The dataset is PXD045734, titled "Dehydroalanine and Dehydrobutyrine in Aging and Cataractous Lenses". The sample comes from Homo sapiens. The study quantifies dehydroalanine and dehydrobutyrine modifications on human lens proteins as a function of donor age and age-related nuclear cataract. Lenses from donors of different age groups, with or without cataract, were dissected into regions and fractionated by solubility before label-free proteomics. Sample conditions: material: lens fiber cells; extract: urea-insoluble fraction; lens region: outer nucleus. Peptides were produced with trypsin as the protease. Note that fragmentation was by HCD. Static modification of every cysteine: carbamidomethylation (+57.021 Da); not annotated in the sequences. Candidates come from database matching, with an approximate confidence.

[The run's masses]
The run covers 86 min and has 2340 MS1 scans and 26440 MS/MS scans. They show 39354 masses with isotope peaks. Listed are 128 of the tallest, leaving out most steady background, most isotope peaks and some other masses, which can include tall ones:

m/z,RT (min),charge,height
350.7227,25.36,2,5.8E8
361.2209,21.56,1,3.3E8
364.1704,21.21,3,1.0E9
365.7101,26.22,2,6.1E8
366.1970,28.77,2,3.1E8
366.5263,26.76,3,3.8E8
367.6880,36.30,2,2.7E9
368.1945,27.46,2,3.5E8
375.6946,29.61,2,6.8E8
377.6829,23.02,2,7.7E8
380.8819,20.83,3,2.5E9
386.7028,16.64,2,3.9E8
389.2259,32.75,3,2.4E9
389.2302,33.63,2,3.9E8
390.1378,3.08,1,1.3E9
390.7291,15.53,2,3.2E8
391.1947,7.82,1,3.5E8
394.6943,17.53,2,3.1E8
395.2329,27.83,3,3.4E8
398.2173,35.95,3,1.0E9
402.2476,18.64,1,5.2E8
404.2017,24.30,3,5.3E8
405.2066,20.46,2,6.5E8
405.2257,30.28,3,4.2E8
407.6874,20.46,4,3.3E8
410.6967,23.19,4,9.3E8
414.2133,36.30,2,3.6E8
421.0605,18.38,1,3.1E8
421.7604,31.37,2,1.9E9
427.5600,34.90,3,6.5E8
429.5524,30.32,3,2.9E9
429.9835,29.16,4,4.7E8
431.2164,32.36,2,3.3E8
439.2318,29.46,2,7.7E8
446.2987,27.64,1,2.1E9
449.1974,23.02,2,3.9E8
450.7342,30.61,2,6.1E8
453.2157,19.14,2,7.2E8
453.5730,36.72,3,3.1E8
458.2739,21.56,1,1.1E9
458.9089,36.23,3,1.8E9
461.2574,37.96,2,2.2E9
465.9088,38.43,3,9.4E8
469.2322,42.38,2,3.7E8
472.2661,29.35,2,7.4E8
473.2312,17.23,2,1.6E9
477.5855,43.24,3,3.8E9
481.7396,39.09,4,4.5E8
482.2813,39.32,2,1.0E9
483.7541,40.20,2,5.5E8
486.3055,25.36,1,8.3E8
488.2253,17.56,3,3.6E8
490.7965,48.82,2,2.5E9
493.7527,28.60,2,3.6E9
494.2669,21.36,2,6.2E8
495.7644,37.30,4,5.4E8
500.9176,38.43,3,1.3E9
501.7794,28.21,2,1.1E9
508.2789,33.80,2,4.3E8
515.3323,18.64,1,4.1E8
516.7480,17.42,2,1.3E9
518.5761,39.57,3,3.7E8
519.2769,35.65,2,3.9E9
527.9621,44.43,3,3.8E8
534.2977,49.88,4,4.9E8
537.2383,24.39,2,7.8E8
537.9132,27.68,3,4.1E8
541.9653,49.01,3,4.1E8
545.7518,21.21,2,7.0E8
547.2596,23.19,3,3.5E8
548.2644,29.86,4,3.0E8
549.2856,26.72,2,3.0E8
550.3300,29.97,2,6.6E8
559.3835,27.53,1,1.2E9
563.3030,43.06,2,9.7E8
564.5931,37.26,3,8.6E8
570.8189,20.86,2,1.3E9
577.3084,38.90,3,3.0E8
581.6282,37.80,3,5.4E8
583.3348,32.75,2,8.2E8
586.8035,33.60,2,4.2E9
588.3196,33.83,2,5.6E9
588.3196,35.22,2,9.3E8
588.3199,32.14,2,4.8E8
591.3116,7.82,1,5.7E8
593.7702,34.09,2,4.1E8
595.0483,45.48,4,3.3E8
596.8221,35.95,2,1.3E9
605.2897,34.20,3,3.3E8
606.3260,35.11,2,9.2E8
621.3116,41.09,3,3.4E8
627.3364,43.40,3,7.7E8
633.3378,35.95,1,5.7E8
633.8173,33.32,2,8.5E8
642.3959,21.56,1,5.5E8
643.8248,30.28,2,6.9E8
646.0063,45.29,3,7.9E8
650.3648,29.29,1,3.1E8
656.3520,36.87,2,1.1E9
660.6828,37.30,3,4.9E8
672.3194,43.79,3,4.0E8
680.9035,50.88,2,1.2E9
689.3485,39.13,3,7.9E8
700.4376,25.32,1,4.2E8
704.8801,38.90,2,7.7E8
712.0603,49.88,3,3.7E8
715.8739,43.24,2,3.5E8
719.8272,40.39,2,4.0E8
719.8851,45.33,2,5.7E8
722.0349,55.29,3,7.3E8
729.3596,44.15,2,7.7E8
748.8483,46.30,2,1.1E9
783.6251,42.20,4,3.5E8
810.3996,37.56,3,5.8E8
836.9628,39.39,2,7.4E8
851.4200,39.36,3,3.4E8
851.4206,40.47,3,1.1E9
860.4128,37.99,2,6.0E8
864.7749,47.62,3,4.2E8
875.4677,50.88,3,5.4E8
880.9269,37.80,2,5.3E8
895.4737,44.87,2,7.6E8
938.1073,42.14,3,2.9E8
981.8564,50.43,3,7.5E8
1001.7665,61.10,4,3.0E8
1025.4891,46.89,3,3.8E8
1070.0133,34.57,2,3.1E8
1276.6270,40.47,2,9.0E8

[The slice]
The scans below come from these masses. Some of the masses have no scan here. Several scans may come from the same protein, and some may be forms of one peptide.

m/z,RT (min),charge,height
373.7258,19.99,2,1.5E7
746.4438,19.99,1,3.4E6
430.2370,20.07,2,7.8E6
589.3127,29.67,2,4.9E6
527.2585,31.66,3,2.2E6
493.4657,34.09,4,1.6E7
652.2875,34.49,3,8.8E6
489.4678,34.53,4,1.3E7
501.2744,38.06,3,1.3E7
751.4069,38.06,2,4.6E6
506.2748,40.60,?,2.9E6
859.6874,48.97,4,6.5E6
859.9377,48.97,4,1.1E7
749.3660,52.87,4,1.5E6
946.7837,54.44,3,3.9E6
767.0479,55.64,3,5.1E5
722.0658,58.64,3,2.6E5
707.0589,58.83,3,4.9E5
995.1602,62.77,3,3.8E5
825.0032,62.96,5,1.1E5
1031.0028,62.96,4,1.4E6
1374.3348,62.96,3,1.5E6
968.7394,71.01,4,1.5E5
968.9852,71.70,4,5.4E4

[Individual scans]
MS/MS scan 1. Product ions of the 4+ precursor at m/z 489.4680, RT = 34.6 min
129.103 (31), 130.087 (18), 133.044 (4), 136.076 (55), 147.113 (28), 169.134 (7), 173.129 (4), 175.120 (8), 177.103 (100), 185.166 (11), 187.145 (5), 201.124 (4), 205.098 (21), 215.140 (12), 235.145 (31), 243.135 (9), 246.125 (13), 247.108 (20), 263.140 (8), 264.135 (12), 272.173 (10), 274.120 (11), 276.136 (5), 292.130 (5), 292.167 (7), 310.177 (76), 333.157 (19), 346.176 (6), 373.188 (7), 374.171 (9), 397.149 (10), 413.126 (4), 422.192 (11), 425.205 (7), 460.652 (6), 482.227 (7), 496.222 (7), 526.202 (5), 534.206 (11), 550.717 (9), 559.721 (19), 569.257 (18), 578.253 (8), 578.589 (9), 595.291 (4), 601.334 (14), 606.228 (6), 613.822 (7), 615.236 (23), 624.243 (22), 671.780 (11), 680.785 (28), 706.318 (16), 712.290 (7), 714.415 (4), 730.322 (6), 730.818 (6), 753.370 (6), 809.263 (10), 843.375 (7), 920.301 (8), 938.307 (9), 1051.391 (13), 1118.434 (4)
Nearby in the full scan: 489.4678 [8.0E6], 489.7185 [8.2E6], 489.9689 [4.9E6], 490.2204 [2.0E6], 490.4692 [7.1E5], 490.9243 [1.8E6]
Candidate: GFQYVLECDHHSGDYK (confidence 99%)
From: Beta-crystallin A4 (CRYBA4, P53673)
Assigned peaks: y1-18 (129.103); y1-17 (130.087); imm(C(cam)) (133.044); imm(Y) (136.076); y1 (147.113); a2 (177.103); b2 (205.098); LE-28 internal (215.140); YV-28 internal (235.145); LE internal (243.135); YV internal (263.140); QY-28 internal (264.135); FQ internal (276.136); QY internal (292.130); y2-18 (292.167); y2 (310.177); b3 (333.157); HSGD internal (397.149); CDH internal (413.126); y7^2 (422.192); y3 (425.205); y4 (482.227); b4 (496.222); y9-18^2 (550.717); y9^2 (559.721); y5 (569.257); b5 (595.291); y10-18^2 (615.236); y10^2 (624.243); y11-18^2 (671.780); y11^2 (680.785); y6 (706.318); y12^2 (730.322); y12^2 isotope (730.818); y7 (843.375); y9 (1118.434)

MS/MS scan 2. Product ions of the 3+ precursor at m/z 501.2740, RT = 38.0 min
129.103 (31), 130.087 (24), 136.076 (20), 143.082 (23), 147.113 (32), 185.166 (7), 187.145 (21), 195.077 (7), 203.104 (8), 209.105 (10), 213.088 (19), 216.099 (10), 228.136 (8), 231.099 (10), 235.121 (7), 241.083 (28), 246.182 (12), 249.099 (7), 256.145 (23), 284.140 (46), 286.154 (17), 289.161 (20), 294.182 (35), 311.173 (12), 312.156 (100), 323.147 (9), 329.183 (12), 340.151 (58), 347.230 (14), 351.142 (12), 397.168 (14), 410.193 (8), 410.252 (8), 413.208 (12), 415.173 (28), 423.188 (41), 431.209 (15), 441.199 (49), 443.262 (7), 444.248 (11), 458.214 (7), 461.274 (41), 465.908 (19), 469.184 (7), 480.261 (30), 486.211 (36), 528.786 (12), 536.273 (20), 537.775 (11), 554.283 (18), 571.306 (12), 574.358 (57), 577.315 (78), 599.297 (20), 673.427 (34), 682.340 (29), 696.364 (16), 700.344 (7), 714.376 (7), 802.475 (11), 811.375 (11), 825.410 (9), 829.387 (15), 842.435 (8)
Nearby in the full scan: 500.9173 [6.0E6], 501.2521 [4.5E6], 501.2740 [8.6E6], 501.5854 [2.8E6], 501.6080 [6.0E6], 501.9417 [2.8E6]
Candidate: YNHAITEVINTVK (confidence 99%)
From: Single-pass membrane and coiled-coil domain-containing protein 3 (SMCO3, A2RU48)
Assigned peaks: y1-18 (129.103); y1-17 (130.087); imm(Y) (136.076); y1 (147.113); y2 (246.182); INT-18 internal (311.173); NHA internal (323.147); INT internal (329.183); y3 (347.230); b3 (415.173); y4-18 (443.262); y4-17 (444.248); a4 (458.214); y4 (461.274); b4-17 (469.184); b4 (486.211); y5 (574.358); b5 (599.297); y6 (673.427); b6-18 (682.340); b6 (700.344); y7 (802.475); b7-18 (811.375); b7 (829.387)

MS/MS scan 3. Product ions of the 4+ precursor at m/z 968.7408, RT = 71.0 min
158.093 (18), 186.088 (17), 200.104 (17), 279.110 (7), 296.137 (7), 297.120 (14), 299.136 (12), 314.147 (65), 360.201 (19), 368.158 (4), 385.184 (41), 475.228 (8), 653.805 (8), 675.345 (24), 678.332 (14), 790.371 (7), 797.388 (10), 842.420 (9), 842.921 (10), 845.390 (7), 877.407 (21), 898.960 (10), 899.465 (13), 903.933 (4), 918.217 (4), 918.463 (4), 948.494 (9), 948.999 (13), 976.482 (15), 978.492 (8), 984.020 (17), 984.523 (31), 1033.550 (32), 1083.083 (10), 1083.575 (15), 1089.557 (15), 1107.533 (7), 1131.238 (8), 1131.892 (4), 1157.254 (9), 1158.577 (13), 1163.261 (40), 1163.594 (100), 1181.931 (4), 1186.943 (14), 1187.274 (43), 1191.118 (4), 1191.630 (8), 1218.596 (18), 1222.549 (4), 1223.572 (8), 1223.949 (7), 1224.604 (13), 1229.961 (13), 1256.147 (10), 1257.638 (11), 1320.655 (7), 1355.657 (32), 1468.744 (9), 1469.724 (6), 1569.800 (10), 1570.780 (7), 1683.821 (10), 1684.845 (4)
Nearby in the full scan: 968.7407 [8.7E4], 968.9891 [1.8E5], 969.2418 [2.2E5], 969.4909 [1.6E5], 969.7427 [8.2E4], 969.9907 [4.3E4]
Candidate: NAQAPPRPGACLEEDTVVAVLNTIHEIVSDSLDNAR (confidence 99%)
From: Splicing regulator ARVCF (ARVCF, O00192)
Assigned peaks: a2 (158.093); b2 (186.088); AQ internal (200.104); b3-18 (296.137); b3-17 (297.120); b3 (314.147); y3 (360.201); b4-17 (368.158); b4 (385.184); y4 (475.228); y6 (675.345); y12^2 (678.332); y7 (790.371); y15^2 (842.420); y15^2 isotope (842.921); b16-18^2 (845.390); y8 (877.407); y16^2 (898.960); y16^2 isotope (899.465); b17^2 (903.933); y17^2 (948.494); y17^2 isotope (948.999); y9 (976.482); y18^2 (984.020); y18^2 isotope (984.523); y19^2 (1033.550); y20^2 (1083.083); y20^2 isotope (1083.575); y10 (1089.557); y32^3 (1163.261); y32^3 isotope (1163.594); y33^3 (1186.943); y33^3 isotope (1187.274); y22^2 (1191.118); y11 (1218.596); y12 (1355.657); y13 (1468.744); y14 (1569.800); y15 (1683.821)

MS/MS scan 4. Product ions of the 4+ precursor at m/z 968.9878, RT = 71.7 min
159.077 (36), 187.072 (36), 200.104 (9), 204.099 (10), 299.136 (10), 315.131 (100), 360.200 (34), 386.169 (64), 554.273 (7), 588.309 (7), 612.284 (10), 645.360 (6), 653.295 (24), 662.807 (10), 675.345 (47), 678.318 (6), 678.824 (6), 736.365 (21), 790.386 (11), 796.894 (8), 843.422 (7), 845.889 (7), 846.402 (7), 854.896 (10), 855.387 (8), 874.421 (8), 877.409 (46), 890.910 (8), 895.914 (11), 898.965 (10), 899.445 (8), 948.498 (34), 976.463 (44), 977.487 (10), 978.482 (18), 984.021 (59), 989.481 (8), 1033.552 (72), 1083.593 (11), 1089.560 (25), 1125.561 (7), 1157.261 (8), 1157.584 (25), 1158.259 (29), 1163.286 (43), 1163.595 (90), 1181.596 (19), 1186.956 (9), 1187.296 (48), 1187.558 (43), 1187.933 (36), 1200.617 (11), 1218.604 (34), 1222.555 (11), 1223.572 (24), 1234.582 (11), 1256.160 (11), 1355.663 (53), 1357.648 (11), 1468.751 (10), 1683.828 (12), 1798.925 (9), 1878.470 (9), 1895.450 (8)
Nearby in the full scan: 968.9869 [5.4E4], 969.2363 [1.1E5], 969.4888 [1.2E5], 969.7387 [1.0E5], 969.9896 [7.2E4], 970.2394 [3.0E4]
Against scan 3, this peptide measures about 0.99 Da heavier. Shared peaks include that scan's y12, y13, y15, y16^2, y17^2, y18^2, y19^2 and y33^3. Moved by the same mass: that scan's b2 to 187.072, b3 to 315.131, b4 to 386.169.
Candidate: N[+0.9840]AQAPPRPGACLEEDTVVAVLNTIHEIVSDSLDNAR (confidence 95%)
From: Splicing regulator ARVCF (ARVCF, O00192)
Assigned peaks: a2 (159.077); b2 (187.072); AQ internal (200.104); b3 (315.131); y3 (360.200); b4 (386.169); y5 (588.309); y6 (675.345); b7 (736.365); b16-18^2 (845.889); b16^2 (854.896); y8 (877.409); b17-17^2 (895.914); y16^2 (898.965); y17^2 (948.498); y9 (976.463); y18^2 (984.021); b19^2 (989.481); y19^2 (1033.552); y10 (1089.560); y33^3 (1186.956); y11 (1218.604); y12 (1355.663); y13 (1468.751); y15 (1683.828)

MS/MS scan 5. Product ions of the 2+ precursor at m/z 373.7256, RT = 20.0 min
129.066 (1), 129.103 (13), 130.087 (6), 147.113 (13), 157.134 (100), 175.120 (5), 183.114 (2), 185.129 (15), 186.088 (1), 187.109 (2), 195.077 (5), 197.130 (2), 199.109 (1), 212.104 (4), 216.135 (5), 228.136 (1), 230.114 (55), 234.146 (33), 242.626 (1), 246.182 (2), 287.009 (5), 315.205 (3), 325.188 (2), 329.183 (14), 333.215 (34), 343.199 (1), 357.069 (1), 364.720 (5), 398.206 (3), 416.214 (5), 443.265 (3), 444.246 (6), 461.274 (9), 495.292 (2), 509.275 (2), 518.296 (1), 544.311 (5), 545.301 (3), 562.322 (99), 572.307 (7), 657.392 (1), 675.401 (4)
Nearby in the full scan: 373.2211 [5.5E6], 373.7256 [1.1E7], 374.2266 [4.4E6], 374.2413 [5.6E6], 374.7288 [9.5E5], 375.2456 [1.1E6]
Candidate: AITQVSK (confidence 98%)
From: Insulin-like growth factor-binding protein 7 (IGFBP7, Q16270) (or a close relative)
Assigned peaks: y1-18 (129.103); y1-17 (130.087); y1 (147.113); a2 (157.134); b2 (185.129); VS internal (187.109); TQ-18 internal (212.104); y2-18 (216.135); QV internal (228.136); TQ internal (230.114); y2 (234.146); y3-18 (315.205); ITQ-18 internal (325.188); TQV internal (329.183); y3 (333.215); ITQ internal (343.199); p-18^2 (364.720); TQVS internal (416.214); y4-18 (443.265); y4-17 (444.246); y4 (461.274); b5-18 (495.292); y5-18 (544.311); y5 (562.322); y6-18 (657.392); y6 (675.401)

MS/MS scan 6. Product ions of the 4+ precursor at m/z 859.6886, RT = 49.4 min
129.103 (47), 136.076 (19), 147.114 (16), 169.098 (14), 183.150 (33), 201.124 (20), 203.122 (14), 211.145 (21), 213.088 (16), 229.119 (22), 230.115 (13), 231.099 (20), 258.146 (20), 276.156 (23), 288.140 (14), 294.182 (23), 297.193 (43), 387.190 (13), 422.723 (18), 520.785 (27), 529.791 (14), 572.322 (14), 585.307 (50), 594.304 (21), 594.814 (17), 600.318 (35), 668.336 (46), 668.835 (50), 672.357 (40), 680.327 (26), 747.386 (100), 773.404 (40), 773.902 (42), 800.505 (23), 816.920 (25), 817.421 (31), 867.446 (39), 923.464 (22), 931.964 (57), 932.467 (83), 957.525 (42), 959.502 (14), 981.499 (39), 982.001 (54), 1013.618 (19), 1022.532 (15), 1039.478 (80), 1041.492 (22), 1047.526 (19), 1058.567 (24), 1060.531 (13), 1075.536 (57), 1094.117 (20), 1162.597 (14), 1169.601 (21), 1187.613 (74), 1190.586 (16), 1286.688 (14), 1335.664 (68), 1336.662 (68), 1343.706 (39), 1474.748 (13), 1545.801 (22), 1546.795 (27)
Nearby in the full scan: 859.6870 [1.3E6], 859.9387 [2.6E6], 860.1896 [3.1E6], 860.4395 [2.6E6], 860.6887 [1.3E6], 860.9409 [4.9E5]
Candidate: IVSHYFPLTEVGMVETSPLPAKPFN[+0.9840]QFEEK (confidence 90%)
From: Gap junction alpha-8 protein (GJA8, P48165)
Assigned peaks: y1-18 (129.103); imm(Y) (136.076); y1 (147.114); PA internal (169.098); PL-28 internal (183.150); EV-28 internal (201.124); PL internal (211.145); TE-18 internal (213.088); EV internal (229.119); TE internal (231.099); y2-18 (258.146); y2 (276.156); VGM internal (288.140); PAK internal (297.193); y3-18 (387.190); b7^2 (422.723); b9-18^2 (520.785); b9^2 (529.791); a5 (572.322); b10-18^2 (585.307); b5 (600.318); y11^2 (668.336); y11^2 isotope (668.835); b12^2 (672.357); y5 (680.327); b6 (747.386); y13^2 (773.404); y13^2 isotope (773.902); y14^2 (816.920); y14^2 isotope (817.421); y15^2 (867.446); y16^2 (931.964); y16^2 isotope (932.467); b8 (957.525); y17^2 (981.499); y17^2 isotope (982.001); y8 (1039.478); b9 (1058.567); y19^2 (1075.536); b10-18 (1169.601); b10 (1187.613); b11 (1286.688); y11 (1335.664); y24-17^2 (1336.662); b12 (1343.706); b13 (1474.748); y13 (1545.801); y13 isotope (1546.795)

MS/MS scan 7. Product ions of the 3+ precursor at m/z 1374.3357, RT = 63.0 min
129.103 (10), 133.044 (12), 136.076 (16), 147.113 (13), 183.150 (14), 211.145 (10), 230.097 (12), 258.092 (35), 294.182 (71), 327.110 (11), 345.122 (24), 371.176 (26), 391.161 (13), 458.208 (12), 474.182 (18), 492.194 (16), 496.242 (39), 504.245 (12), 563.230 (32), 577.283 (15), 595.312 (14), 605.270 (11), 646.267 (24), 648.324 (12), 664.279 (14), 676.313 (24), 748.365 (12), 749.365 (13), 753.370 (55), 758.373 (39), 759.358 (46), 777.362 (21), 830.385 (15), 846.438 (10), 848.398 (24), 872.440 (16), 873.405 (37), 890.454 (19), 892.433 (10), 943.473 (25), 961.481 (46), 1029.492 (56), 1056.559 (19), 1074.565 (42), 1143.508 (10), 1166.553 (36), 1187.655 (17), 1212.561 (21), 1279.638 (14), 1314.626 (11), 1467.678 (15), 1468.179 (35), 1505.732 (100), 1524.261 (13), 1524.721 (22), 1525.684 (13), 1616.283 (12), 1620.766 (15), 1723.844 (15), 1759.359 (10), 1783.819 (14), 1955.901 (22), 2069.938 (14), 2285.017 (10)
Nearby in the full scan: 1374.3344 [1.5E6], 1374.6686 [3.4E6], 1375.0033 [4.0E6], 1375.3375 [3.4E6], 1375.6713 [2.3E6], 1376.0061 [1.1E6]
Candidate: LPCSFATLALLGSYTIQSELGDYDPELHGVDYVSDFK (confidence 99%)
From: Protein 4.1 (EPB41, P11171)
Assigned peaks: y1-18 (129.103); imm(C(cam)) (133.044); imm(Y) (136.076); y1 (147.113); a2 (183.150); b2 (211.145); PC-28 internal (230.097); PC internal (258.092); y2 (294.182); PCS-18 internal (327.110); PCS internal (345.122); b3 (371.176); b4 (458.208); PCSF internal (492.194); y4 (496.242); PCSFA internal (563.230); a5 (577.283); y5 (595.312); b5 (605.270); a6 (648.324); PCSFAT internal (664.279); b6 (676.313); a7 (749.365); y13^2 (753.370); y6 (758.373); b7-18 (759.358); b7 (777.362); b8-18 (872.440); y7 (873.405); b8 (890.454); b9-18 (943.473); b9 (961.481); y9 (1029.492); b10-18 (1056.559); b10 (1074.565); y10 (1166.553); b11 (1187.655); y11 (1279.638); y26^2 (1467.678); y26^2 isotope (1468.179); y13 (1505.732); y29^2 (1616.283); y14 (1620.766); y15 (1783.819); y20 (2285.017)

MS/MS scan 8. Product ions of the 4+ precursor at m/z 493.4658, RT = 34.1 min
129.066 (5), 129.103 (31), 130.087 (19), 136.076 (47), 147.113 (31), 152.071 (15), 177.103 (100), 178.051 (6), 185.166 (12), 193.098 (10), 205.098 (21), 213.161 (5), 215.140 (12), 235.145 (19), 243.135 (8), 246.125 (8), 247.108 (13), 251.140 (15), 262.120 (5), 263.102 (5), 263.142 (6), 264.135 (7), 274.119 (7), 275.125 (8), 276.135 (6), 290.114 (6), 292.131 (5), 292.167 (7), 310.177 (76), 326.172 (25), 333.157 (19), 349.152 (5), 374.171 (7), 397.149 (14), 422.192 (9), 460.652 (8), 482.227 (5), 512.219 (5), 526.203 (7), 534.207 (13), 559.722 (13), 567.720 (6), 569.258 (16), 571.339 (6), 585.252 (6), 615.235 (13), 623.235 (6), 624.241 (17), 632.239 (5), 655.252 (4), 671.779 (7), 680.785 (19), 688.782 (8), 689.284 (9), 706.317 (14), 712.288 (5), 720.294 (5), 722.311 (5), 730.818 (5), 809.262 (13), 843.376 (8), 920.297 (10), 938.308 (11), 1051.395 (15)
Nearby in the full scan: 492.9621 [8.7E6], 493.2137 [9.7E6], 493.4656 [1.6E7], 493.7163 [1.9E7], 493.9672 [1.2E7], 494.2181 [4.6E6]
Candidate: no peptide assigned

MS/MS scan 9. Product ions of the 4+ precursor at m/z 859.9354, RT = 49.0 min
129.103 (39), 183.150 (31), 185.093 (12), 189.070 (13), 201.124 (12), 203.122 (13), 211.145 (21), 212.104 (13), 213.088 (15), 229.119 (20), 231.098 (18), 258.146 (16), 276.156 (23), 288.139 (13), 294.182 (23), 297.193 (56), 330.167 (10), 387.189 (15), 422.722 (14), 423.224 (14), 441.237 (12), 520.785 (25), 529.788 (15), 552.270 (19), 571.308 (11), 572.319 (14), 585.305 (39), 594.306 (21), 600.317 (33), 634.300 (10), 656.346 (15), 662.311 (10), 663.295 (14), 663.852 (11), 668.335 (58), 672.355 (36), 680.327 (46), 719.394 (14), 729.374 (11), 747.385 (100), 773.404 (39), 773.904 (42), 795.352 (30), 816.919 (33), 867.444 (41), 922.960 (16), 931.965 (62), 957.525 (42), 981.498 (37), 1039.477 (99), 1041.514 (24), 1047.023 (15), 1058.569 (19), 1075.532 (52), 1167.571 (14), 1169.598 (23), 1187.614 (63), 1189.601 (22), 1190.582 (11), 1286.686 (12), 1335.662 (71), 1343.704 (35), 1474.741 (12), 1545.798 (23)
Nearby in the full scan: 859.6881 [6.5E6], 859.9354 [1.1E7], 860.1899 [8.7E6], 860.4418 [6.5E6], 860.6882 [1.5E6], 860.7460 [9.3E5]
Candidate: IVSHYFPLTEVGMVETSPLPAKPFN[+0.9840]QFEEK isolated at M+1 (confidence 90%)
From: Gap junction alpha-8 protein (GJA8, P48165)
Assigned peaks: y1-18 (129.103); PL-28 internal (183.150); SP internal (185.093); GM internal (189.070); EV-28 internal (201.124); PL internal (211.145); TE-18 internal (213.088); EV internal (229.119); TE internal (231.098); y2-18 (258.146); y2 (276.156); VGM internal (288.139); PAK internal (297.193); TEV internal (330.167); y3-18 (387.189); b7^2 (422.722); b7^2 isotope (423.224); PLTE internal (441.237); b9-18^2 (520.785); b9^2 (529.788); y4 (552.270); a5 (572.319); b10-18^2 (585.305); b10^2 (594.306); b5 (600.317); PAKPFN[+0.9840] internal (656.346); y5-18 (662.311); y5-17 (663.295); y11^2 (668.335); b12^2 (672.355); y5 (680.327); a6 (719.394); b6-18 (729.374); b6 (747.385); y13^2 (773.404); y13^2 isotope (773.904); y6 (795.352); y14^2 (816.919); y15^2 (867.444); y16-18^2 (922.960); y16^2 (931.965); b8 (957.525); y17^2 (981.498); y8 (1039.477); y18^2 (1047.023); b9 (1058.569); y19^2 (1075.532); y9 (1167.571); b10-18 (1169.598); b10 (1187.614); b11 (1286.686); y11 (1335.662); b12 (1343.704); b13 (1474.741); y13 (1545.798)

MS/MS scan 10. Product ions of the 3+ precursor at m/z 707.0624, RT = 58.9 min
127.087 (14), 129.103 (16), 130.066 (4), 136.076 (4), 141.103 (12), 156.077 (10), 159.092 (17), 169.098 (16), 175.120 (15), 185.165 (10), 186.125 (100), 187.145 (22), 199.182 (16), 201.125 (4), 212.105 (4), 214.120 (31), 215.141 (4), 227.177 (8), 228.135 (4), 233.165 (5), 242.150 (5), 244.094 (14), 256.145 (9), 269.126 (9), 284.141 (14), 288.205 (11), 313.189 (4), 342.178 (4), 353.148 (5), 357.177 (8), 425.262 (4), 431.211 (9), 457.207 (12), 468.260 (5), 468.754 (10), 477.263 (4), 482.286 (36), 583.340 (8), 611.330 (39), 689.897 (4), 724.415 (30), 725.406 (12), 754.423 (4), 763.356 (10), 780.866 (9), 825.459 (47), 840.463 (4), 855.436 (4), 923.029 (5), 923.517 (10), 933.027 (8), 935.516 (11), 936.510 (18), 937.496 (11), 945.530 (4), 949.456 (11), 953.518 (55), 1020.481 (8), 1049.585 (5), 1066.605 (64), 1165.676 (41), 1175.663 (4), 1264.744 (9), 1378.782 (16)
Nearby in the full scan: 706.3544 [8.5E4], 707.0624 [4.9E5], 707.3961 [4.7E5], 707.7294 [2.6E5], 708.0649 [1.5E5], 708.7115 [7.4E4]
Candidate: NVQDIK[+43.0058]NVVLQTLEGHLR (confidence 90%)
From: Flotillin-2 (FLOT2, Q14254)
Assigned peaks: y1 (175.120); a2 (186.125); TL-28 internal (187.145); b2 (214.120); TL internal (215.141); VQ internal (228.135); LQ internal (242.150); QD internal (244.094); y2 (288.205); NVV internal (313.189); b3 (342.178); QDI internal (357.177); y3 (425.262); b4 (457.207); y8-18^2 (468.260); b8-18^2 (468.754); y8^2 (477.263); y4 (482.286); y10^2 (583.340); y5 (611.330); y12^2 (689.897); y6 (724.415); y7 (825.459); b7 (855.436); y8-18 (935.516); y8 (953.518); y9-17 (1049.585); y9 (1066.605); y10 (1165.676); y11 (1264.744); y12 (1378.782)

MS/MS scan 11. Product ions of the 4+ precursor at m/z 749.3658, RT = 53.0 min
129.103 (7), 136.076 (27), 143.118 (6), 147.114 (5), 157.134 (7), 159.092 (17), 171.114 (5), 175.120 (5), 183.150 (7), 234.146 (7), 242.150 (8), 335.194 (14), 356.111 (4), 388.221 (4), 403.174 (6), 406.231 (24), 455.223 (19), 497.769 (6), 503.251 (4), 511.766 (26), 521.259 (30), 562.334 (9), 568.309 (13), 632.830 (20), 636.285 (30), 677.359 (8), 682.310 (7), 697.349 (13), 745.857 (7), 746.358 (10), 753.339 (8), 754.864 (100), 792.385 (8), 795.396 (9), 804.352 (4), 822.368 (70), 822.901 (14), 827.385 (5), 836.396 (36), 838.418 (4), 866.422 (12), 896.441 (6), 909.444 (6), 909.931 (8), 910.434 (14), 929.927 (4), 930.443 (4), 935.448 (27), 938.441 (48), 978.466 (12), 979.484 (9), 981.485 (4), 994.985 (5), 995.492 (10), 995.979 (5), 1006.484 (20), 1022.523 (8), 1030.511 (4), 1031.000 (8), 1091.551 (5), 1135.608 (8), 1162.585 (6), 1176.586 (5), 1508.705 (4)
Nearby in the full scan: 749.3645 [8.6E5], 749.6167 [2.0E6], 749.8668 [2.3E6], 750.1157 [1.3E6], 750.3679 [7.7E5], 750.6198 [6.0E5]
Candidate: RVCEHLNLLEEDYFGLAIWDN[+0.9840]ATSK (confidence 99%)
From: Protein 4.1 (EPB41, P11171)
Assigned peaks: y1-18 (129.103); imm(Y) (136.076); GL-28 internal (143.118); y1 (147.114); y3-18^2 (159.092); GL internal (171.114); y2 (234.146); GLA internal (242.150); y3 (335.194); y4-18 (388.221); y7-17^2 (403.174); y4 (406.231); b7^2 (455.223); y5-18 (503.251); b8^2 (511.766); y5 (521.259); b9^2 (568.309); b10^2 (632.830); y6 (636.285); b5 (682.310); b11^2 (697.349); b12-18^2 (745.857); b12-17^2 (746.358); b12^2 (754.864); b6 (795.396); y7-18 (804.352); y7 (822.368); b13-18^2 (827.385); b13^2 (836.396); b7 (909.444); b14^2 (909.931); b14^2 isotope (910.434); b15-17^2 (929.927); y8 (935.448); b15^2 (938.441); b16^2 (994.985); b16^2 isotope (995.492); y9 (1006.484); b8 (1022.523); b17^2 (1030.511); b9 (1135.608); y11 (1176.586)

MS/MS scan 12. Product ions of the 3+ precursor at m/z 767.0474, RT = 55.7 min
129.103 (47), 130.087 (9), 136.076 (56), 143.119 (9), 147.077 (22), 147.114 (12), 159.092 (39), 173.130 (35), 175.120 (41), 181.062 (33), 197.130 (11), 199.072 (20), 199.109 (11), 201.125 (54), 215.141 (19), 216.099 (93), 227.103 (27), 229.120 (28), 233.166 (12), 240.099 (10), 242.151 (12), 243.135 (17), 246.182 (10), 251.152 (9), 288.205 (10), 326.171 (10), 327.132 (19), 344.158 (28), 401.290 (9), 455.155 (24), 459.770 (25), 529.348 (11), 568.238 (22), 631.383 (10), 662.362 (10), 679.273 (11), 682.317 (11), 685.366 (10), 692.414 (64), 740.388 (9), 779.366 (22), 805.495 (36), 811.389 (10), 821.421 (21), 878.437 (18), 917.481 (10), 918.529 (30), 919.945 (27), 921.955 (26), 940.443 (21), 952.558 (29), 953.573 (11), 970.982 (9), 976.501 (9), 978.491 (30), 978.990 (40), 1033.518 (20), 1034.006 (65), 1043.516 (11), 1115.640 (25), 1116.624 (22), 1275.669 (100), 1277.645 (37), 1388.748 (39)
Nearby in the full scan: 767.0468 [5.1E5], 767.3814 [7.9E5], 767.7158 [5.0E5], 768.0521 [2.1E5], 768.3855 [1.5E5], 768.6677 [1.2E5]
Candidate: SQQLSN[+0.9840]DHICYFLYQILR (confidence 80%)
From: Mitogen-activated protein kinase 3 (MAPK3, P27361), if the peptide is right
Assigned peaks: imm(Y) (136.076); LS-28 internal (173.130); y1 (175.120); b2-17 (199.072); LS internal (201.125); b2 (216.099); QL internal (242.151); HI internal (251.152); y2 (288.205); b3-17 (327.132); b3 (344.158); y3 (401.290); SN[+0.9840]DH internal (455.155); y4 (529.348); y5 (692.414); y6 (805.495); y13^2 (878.437); y14^2 (921.955); y7 (952.558); y15^2 (978.491); y15^2 isotope (978.990); y16-18^2 (1033.518); y16-17^2 (1034.006); y8 (1115.640); y9 (1275.669); y10 (1388.748)

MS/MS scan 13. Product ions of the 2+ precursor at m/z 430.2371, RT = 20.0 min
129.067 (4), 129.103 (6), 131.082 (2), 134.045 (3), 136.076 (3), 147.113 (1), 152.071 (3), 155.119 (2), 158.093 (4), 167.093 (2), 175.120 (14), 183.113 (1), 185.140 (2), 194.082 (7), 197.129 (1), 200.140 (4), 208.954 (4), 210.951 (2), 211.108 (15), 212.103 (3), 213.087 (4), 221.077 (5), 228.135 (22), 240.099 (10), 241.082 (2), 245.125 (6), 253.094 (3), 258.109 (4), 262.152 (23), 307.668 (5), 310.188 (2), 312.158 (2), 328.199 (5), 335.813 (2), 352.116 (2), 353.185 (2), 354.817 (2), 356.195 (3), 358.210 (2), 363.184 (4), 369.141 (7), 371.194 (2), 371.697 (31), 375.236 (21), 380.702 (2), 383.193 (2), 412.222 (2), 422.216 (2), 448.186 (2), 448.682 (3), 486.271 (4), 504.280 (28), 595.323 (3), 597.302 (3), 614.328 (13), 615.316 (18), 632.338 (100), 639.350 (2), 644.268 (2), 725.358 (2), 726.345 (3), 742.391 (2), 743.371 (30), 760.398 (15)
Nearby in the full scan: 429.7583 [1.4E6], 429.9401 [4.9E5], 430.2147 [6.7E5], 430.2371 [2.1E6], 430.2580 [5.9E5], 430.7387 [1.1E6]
Candidate: VQQELSR (confidence 90%)
Assigned peaks: y1-17 (158.093); y1 (175.120); a2 (200.140); b2-17 (211.108); b2 (228.135); QE-18 internal (240.099); y2-17 (245.125); QE internal (258.109); y2 (262.152); y5-18^2 (307.668); a3 (328.199); QEL-18 internal (353.185); b3 (356.195); y3-17 (358.210); QEL internal (371.194); y6-18^2 (371.697); y3 (375.236); y6^2 (380.702); y4-18 (486.271); y4 (504.280); y5-18 (614.328); y5-17 (615.316); y5 (632.338); y6-18 (742.391); y6-17 (743.371); y6 (760.398)

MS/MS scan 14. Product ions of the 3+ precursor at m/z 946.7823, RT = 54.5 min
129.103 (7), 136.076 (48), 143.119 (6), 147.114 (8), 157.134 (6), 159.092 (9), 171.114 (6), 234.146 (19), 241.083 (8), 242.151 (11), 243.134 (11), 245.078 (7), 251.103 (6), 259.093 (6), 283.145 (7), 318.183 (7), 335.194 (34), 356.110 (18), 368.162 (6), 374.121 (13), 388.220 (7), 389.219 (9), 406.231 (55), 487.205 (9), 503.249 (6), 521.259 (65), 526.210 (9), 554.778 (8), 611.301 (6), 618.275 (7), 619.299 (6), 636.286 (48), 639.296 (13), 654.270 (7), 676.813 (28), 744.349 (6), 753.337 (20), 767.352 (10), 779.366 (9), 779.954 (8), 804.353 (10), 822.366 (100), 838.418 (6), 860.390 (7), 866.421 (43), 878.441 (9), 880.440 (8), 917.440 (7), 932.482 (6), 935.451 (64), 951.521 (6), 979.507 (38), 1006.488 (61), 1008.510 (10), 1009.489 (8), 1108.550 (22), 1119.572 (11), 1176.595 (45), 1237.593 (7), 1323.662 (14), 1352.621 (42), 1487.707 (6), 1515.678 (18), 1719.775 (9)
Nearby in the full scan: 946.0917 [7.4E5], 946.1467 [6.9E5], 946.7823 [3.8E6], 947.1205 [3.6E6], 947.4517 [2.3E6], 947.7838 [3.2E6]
Against scan 11, the neutral mass is about 156.11 Da lighter. Recurring here: that scan's y3, y4, y5, y6, y7, y8, y9 and y11. Moved by the same mass: scan 11's b5 to 526.210 (b4 here), b6 to 639.296 (b5 here), b7 to 753.337 (b6 here), b8 to 866.421 (b7 here), b9 to 979.507 (b8 here).
Candidate: VCEHLNLLEEDYFGLAIWDN[+0.9840]ATSK (confidence 99%)
From: Protein 4.1 (EPB41, P11171)
Assigned peaks: y1-18 (129.103); imm(Y) (136.076); GL-28 internal (143.119); y1 (147.114); GL internal (171.114); y2 (234.146); EE-18 internal (241.083); GLA internal (242.151); LE internal (243.134); ED internal (245.078); EE internal (259.093); FGL internal (318.183); y3 (335.194); EED-18 internal (356.110); YFG internal (368.162); EED internal (374.121); y4-18 (388.220); FGLA internal (389.219); y4 (406.231); LEED internal (487.205); y5-18 (503.249); y5 (521.259); b4 (526.210); b9^2 (554.778); a5 (611.301); y6-18 (618.275); b10^2 (619.299); y6 (636.286); b5 (639.296); b11^2 (676.813); b6 (753.337); y7-18 (804.353); y7 (822.366); b14^2 (860.390); b7 (866.421); y8-18 (917.440); y8 (935.451); b8 (979.507); y9 (1006.488); b9 (1108.550); y10 (1119.572); y11 (1176.595); b10 (1237.593); y12 (1323.662); b11 (1352.621); b12 (1515.678); b14 (1719.775)

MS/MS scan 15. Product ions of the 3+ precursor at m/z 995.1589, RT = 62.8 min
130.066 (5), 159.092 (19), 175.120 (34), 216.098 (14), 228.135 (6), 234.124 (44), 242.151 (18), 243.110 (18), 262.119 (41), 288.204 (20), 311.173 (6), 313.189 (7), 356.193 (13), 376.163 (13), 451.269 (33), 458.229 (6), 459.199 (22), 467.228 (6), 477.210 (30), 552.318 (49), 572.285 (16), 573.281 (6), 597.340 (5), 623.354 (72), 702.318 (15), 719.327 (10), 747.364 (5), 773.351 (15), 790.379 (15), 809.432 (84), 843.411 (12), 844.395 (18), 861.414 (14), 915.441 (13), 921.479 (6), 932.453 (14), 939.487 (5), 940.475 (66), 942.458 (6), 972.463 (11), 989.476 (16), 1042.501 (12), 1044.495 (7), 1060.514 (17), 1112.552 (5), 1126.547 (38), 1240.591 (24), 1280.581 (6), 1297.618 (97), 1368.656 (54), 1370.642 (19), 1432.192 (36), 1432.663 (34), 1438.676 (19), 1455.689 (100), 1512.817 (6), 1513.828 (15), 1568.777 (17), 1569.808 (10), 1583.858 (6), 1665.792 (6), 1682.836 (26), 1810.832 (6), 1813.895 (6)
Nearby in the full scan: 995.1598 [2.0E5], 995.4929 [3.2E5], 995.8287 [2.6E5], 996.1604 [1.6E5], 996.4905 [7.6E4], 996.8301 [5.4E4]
Candidate: NFNTLEAAAGALQNLSAGNWMWATYIR (confidence 99%)
From: Splicing regulator ARVCF (ARVCF, O00192)
Assigned peaks: imm(W) (159.092); y1 (175.120); NT internal (216.098); NL internal (228.135); a2 (234.124); LQ internal (242.151); QN internal (243.110); b2 (262.119); y2 (288.204); ALQ internal (313.189); LQN internal (356.193); b3 (376.163); y3 (451.269); NTLE internal (458.229); b4-18 (459.199); b4 (477.210); y4 (552.318); b5-18 (572.285); y5 (623.354); b6-17 (702.318); b7-17 (773.351); b7 (790.379); y6 (809.432); b8-18 (843.411); b8-17 (844.395); b8 (861.414); b9 (932.453); y7 (940.475); b10 (989.476); b11-18 (1042.501); b11 (1060.514); y8 (1126.547); y9 (1240.591); y10-17 (1280.581); y10 (1297.618); y11 (1368.656); y12-17 (1438.676); y12 (1455.689); y13 (1568.777); y14-17 (1665.792); y14 (1682.836)

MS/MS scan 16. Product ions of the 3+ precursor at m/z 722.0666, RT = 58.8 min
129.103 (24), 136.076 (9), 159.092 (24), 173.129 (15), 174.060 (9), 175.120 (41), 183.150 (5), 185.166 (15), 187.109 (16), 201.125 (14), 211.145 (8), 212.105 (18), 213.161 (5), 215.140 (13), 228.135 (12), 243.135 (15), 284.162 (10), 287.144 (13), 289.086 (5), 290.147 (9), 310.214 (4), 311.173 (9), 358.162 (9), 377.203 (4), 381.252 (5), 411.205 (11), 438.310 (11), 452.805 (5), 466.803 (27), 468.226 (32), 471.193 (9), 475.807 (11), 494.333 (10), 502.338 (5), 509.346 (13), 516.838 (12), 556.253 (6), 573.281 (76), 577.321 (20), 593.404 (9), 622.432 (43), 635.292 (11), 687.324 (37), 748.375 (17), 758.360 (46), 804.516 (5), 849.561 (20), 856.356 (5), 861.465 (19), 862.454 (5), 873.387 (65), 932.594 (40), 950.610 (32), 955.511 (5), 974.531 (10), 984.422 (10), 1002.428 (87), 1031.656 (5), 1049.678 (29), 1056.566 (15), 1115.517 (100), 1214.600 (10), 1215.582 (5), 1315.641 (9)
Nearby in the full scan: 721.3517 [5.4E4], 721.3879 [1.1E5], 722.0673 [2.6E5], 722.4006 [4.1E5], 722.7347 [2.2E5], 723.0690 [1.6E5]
Candidate: KPLVALVQTVIEN[+0.9840]ANPWDR (confidence 99%)
From: Tudor domain-containing protein 7 (TDRD7, Q8NHU6)
Assigned peaks: imm(W) (159.092); TV-28 internal (173.129); y1 (175.120); LV-28 internal (185.166); TV internal (201.125); b4-17^2 (211.145); NP internal (212.105); LV internal (213.161); IE-28 internal (215.140); VQ internal (228.135); IE internal (243.135); y4^2 (287.144); y2 (290.147); PLV internal (310.214); IEN[+0.9840] internal (358.162); PLVA internal (381.252); b4 (438.310); b9-18^2 (466.803); b9^2 (475.807); PLVAL internal (494.333); b5 (509.346); y4-17 (556.253); y4 (573.281); PLVALV internal (593.404); b6 (622.432); y5 (687.324); y6 (758.360); b8 (849.561); y7-17 (856.356); y7 (873.387); b9-18 (932.594); b9 (950.610); y8-18 (984.422); y8 (1002.428); b10 (1049.678); y9 (1115.517); y11 (1315.641)

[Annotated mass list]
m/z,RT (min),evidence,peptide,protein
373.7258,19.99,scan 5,AITQVSK,IGFBP7 (or a close relative)
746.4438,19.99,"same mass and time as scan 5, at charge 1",AITQVSK,IGFBP7 (or a close relative)
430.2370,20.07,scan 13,VQQELSR,-
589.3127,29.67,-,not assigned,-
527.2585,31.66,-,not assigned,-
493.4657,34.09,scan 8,not assigned,-
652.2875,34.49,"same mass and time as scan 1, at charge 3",GFQYVLECDHHSGDYK,CRYBA4
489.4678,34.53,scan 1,GFQYVLECDHHSGDYK,CRYBA4
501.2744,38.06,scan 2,YNHAITEVINTVK,SMCO3
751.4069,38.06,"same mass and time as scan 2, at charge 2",YNHAITEVINTVK,SMCO3
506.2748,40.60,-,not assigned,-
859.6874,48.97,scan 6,IVSHYFPLTEVGMVETSPLPAKPFN[+0.9840]QFEEK,GJA8
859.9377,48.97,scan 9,IVSHYFPLTEVGMVETSPLPAKPFN[+0.9840]QFEEK isolated at M+1,GJA8
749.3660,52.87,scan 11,RVCEHLNLLEEDYFGLAIWDN[+0.9840]ATSK,EPB41
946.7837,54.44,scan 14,VCEHLNLLEEDYFGLAIWDN[+0.9840]ATSK,EPB41
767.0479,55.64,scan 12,SQQLSN[+0.9840]DHICYFLYQILR (uncertain),"MAPK3, if the peptide is right"
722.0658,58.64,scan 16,KPLVALVQTVIEN[+0.9840]ANPWDR,TDRD7
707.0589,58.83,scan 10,NVQDIK[+43.0058]NVVLQTLEGHLR,FLOT2
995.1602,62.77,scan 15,NFNTLEAAAGALQNLSAGNWMWATYIR,ARVCF
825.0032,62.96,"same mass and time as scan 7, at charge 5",LPCSFATLALLGSYTIQSELGDYDPELHGVDYVSDFK,EPB41
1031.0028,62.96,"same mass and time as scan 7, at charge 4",LPCSFATLALLGSYTIQSELGDYDPELHGVDYVSDFK,EPB41
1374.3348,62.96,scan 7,LPCSFATLALLGSYTIQSELGDYDPELHGVDYVSDFK,EPB41
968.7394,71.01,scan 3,NAQAPPRPGACLEEDTVVAVLNTIHEIVSDSLDNAR,ARVCF
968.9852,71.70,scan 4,N[+0.9840]AQAPPRPGACLEEDTVVAVLNTIHEIVSDSLDNAR,ARVCF

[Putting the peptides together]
- Scans 3, 4 and 15: 2 peptides of Splicing regulator ARVCF (ARVCF, O00192). These scans cover residues 676-702 and 760-795 of its 962 residues.
- Scans 7, 11 and 14: 3 peptides of Protein 4.1 (EPB41, P11171). These scans cover residues 238-262 and 318-354 of its 864 residues.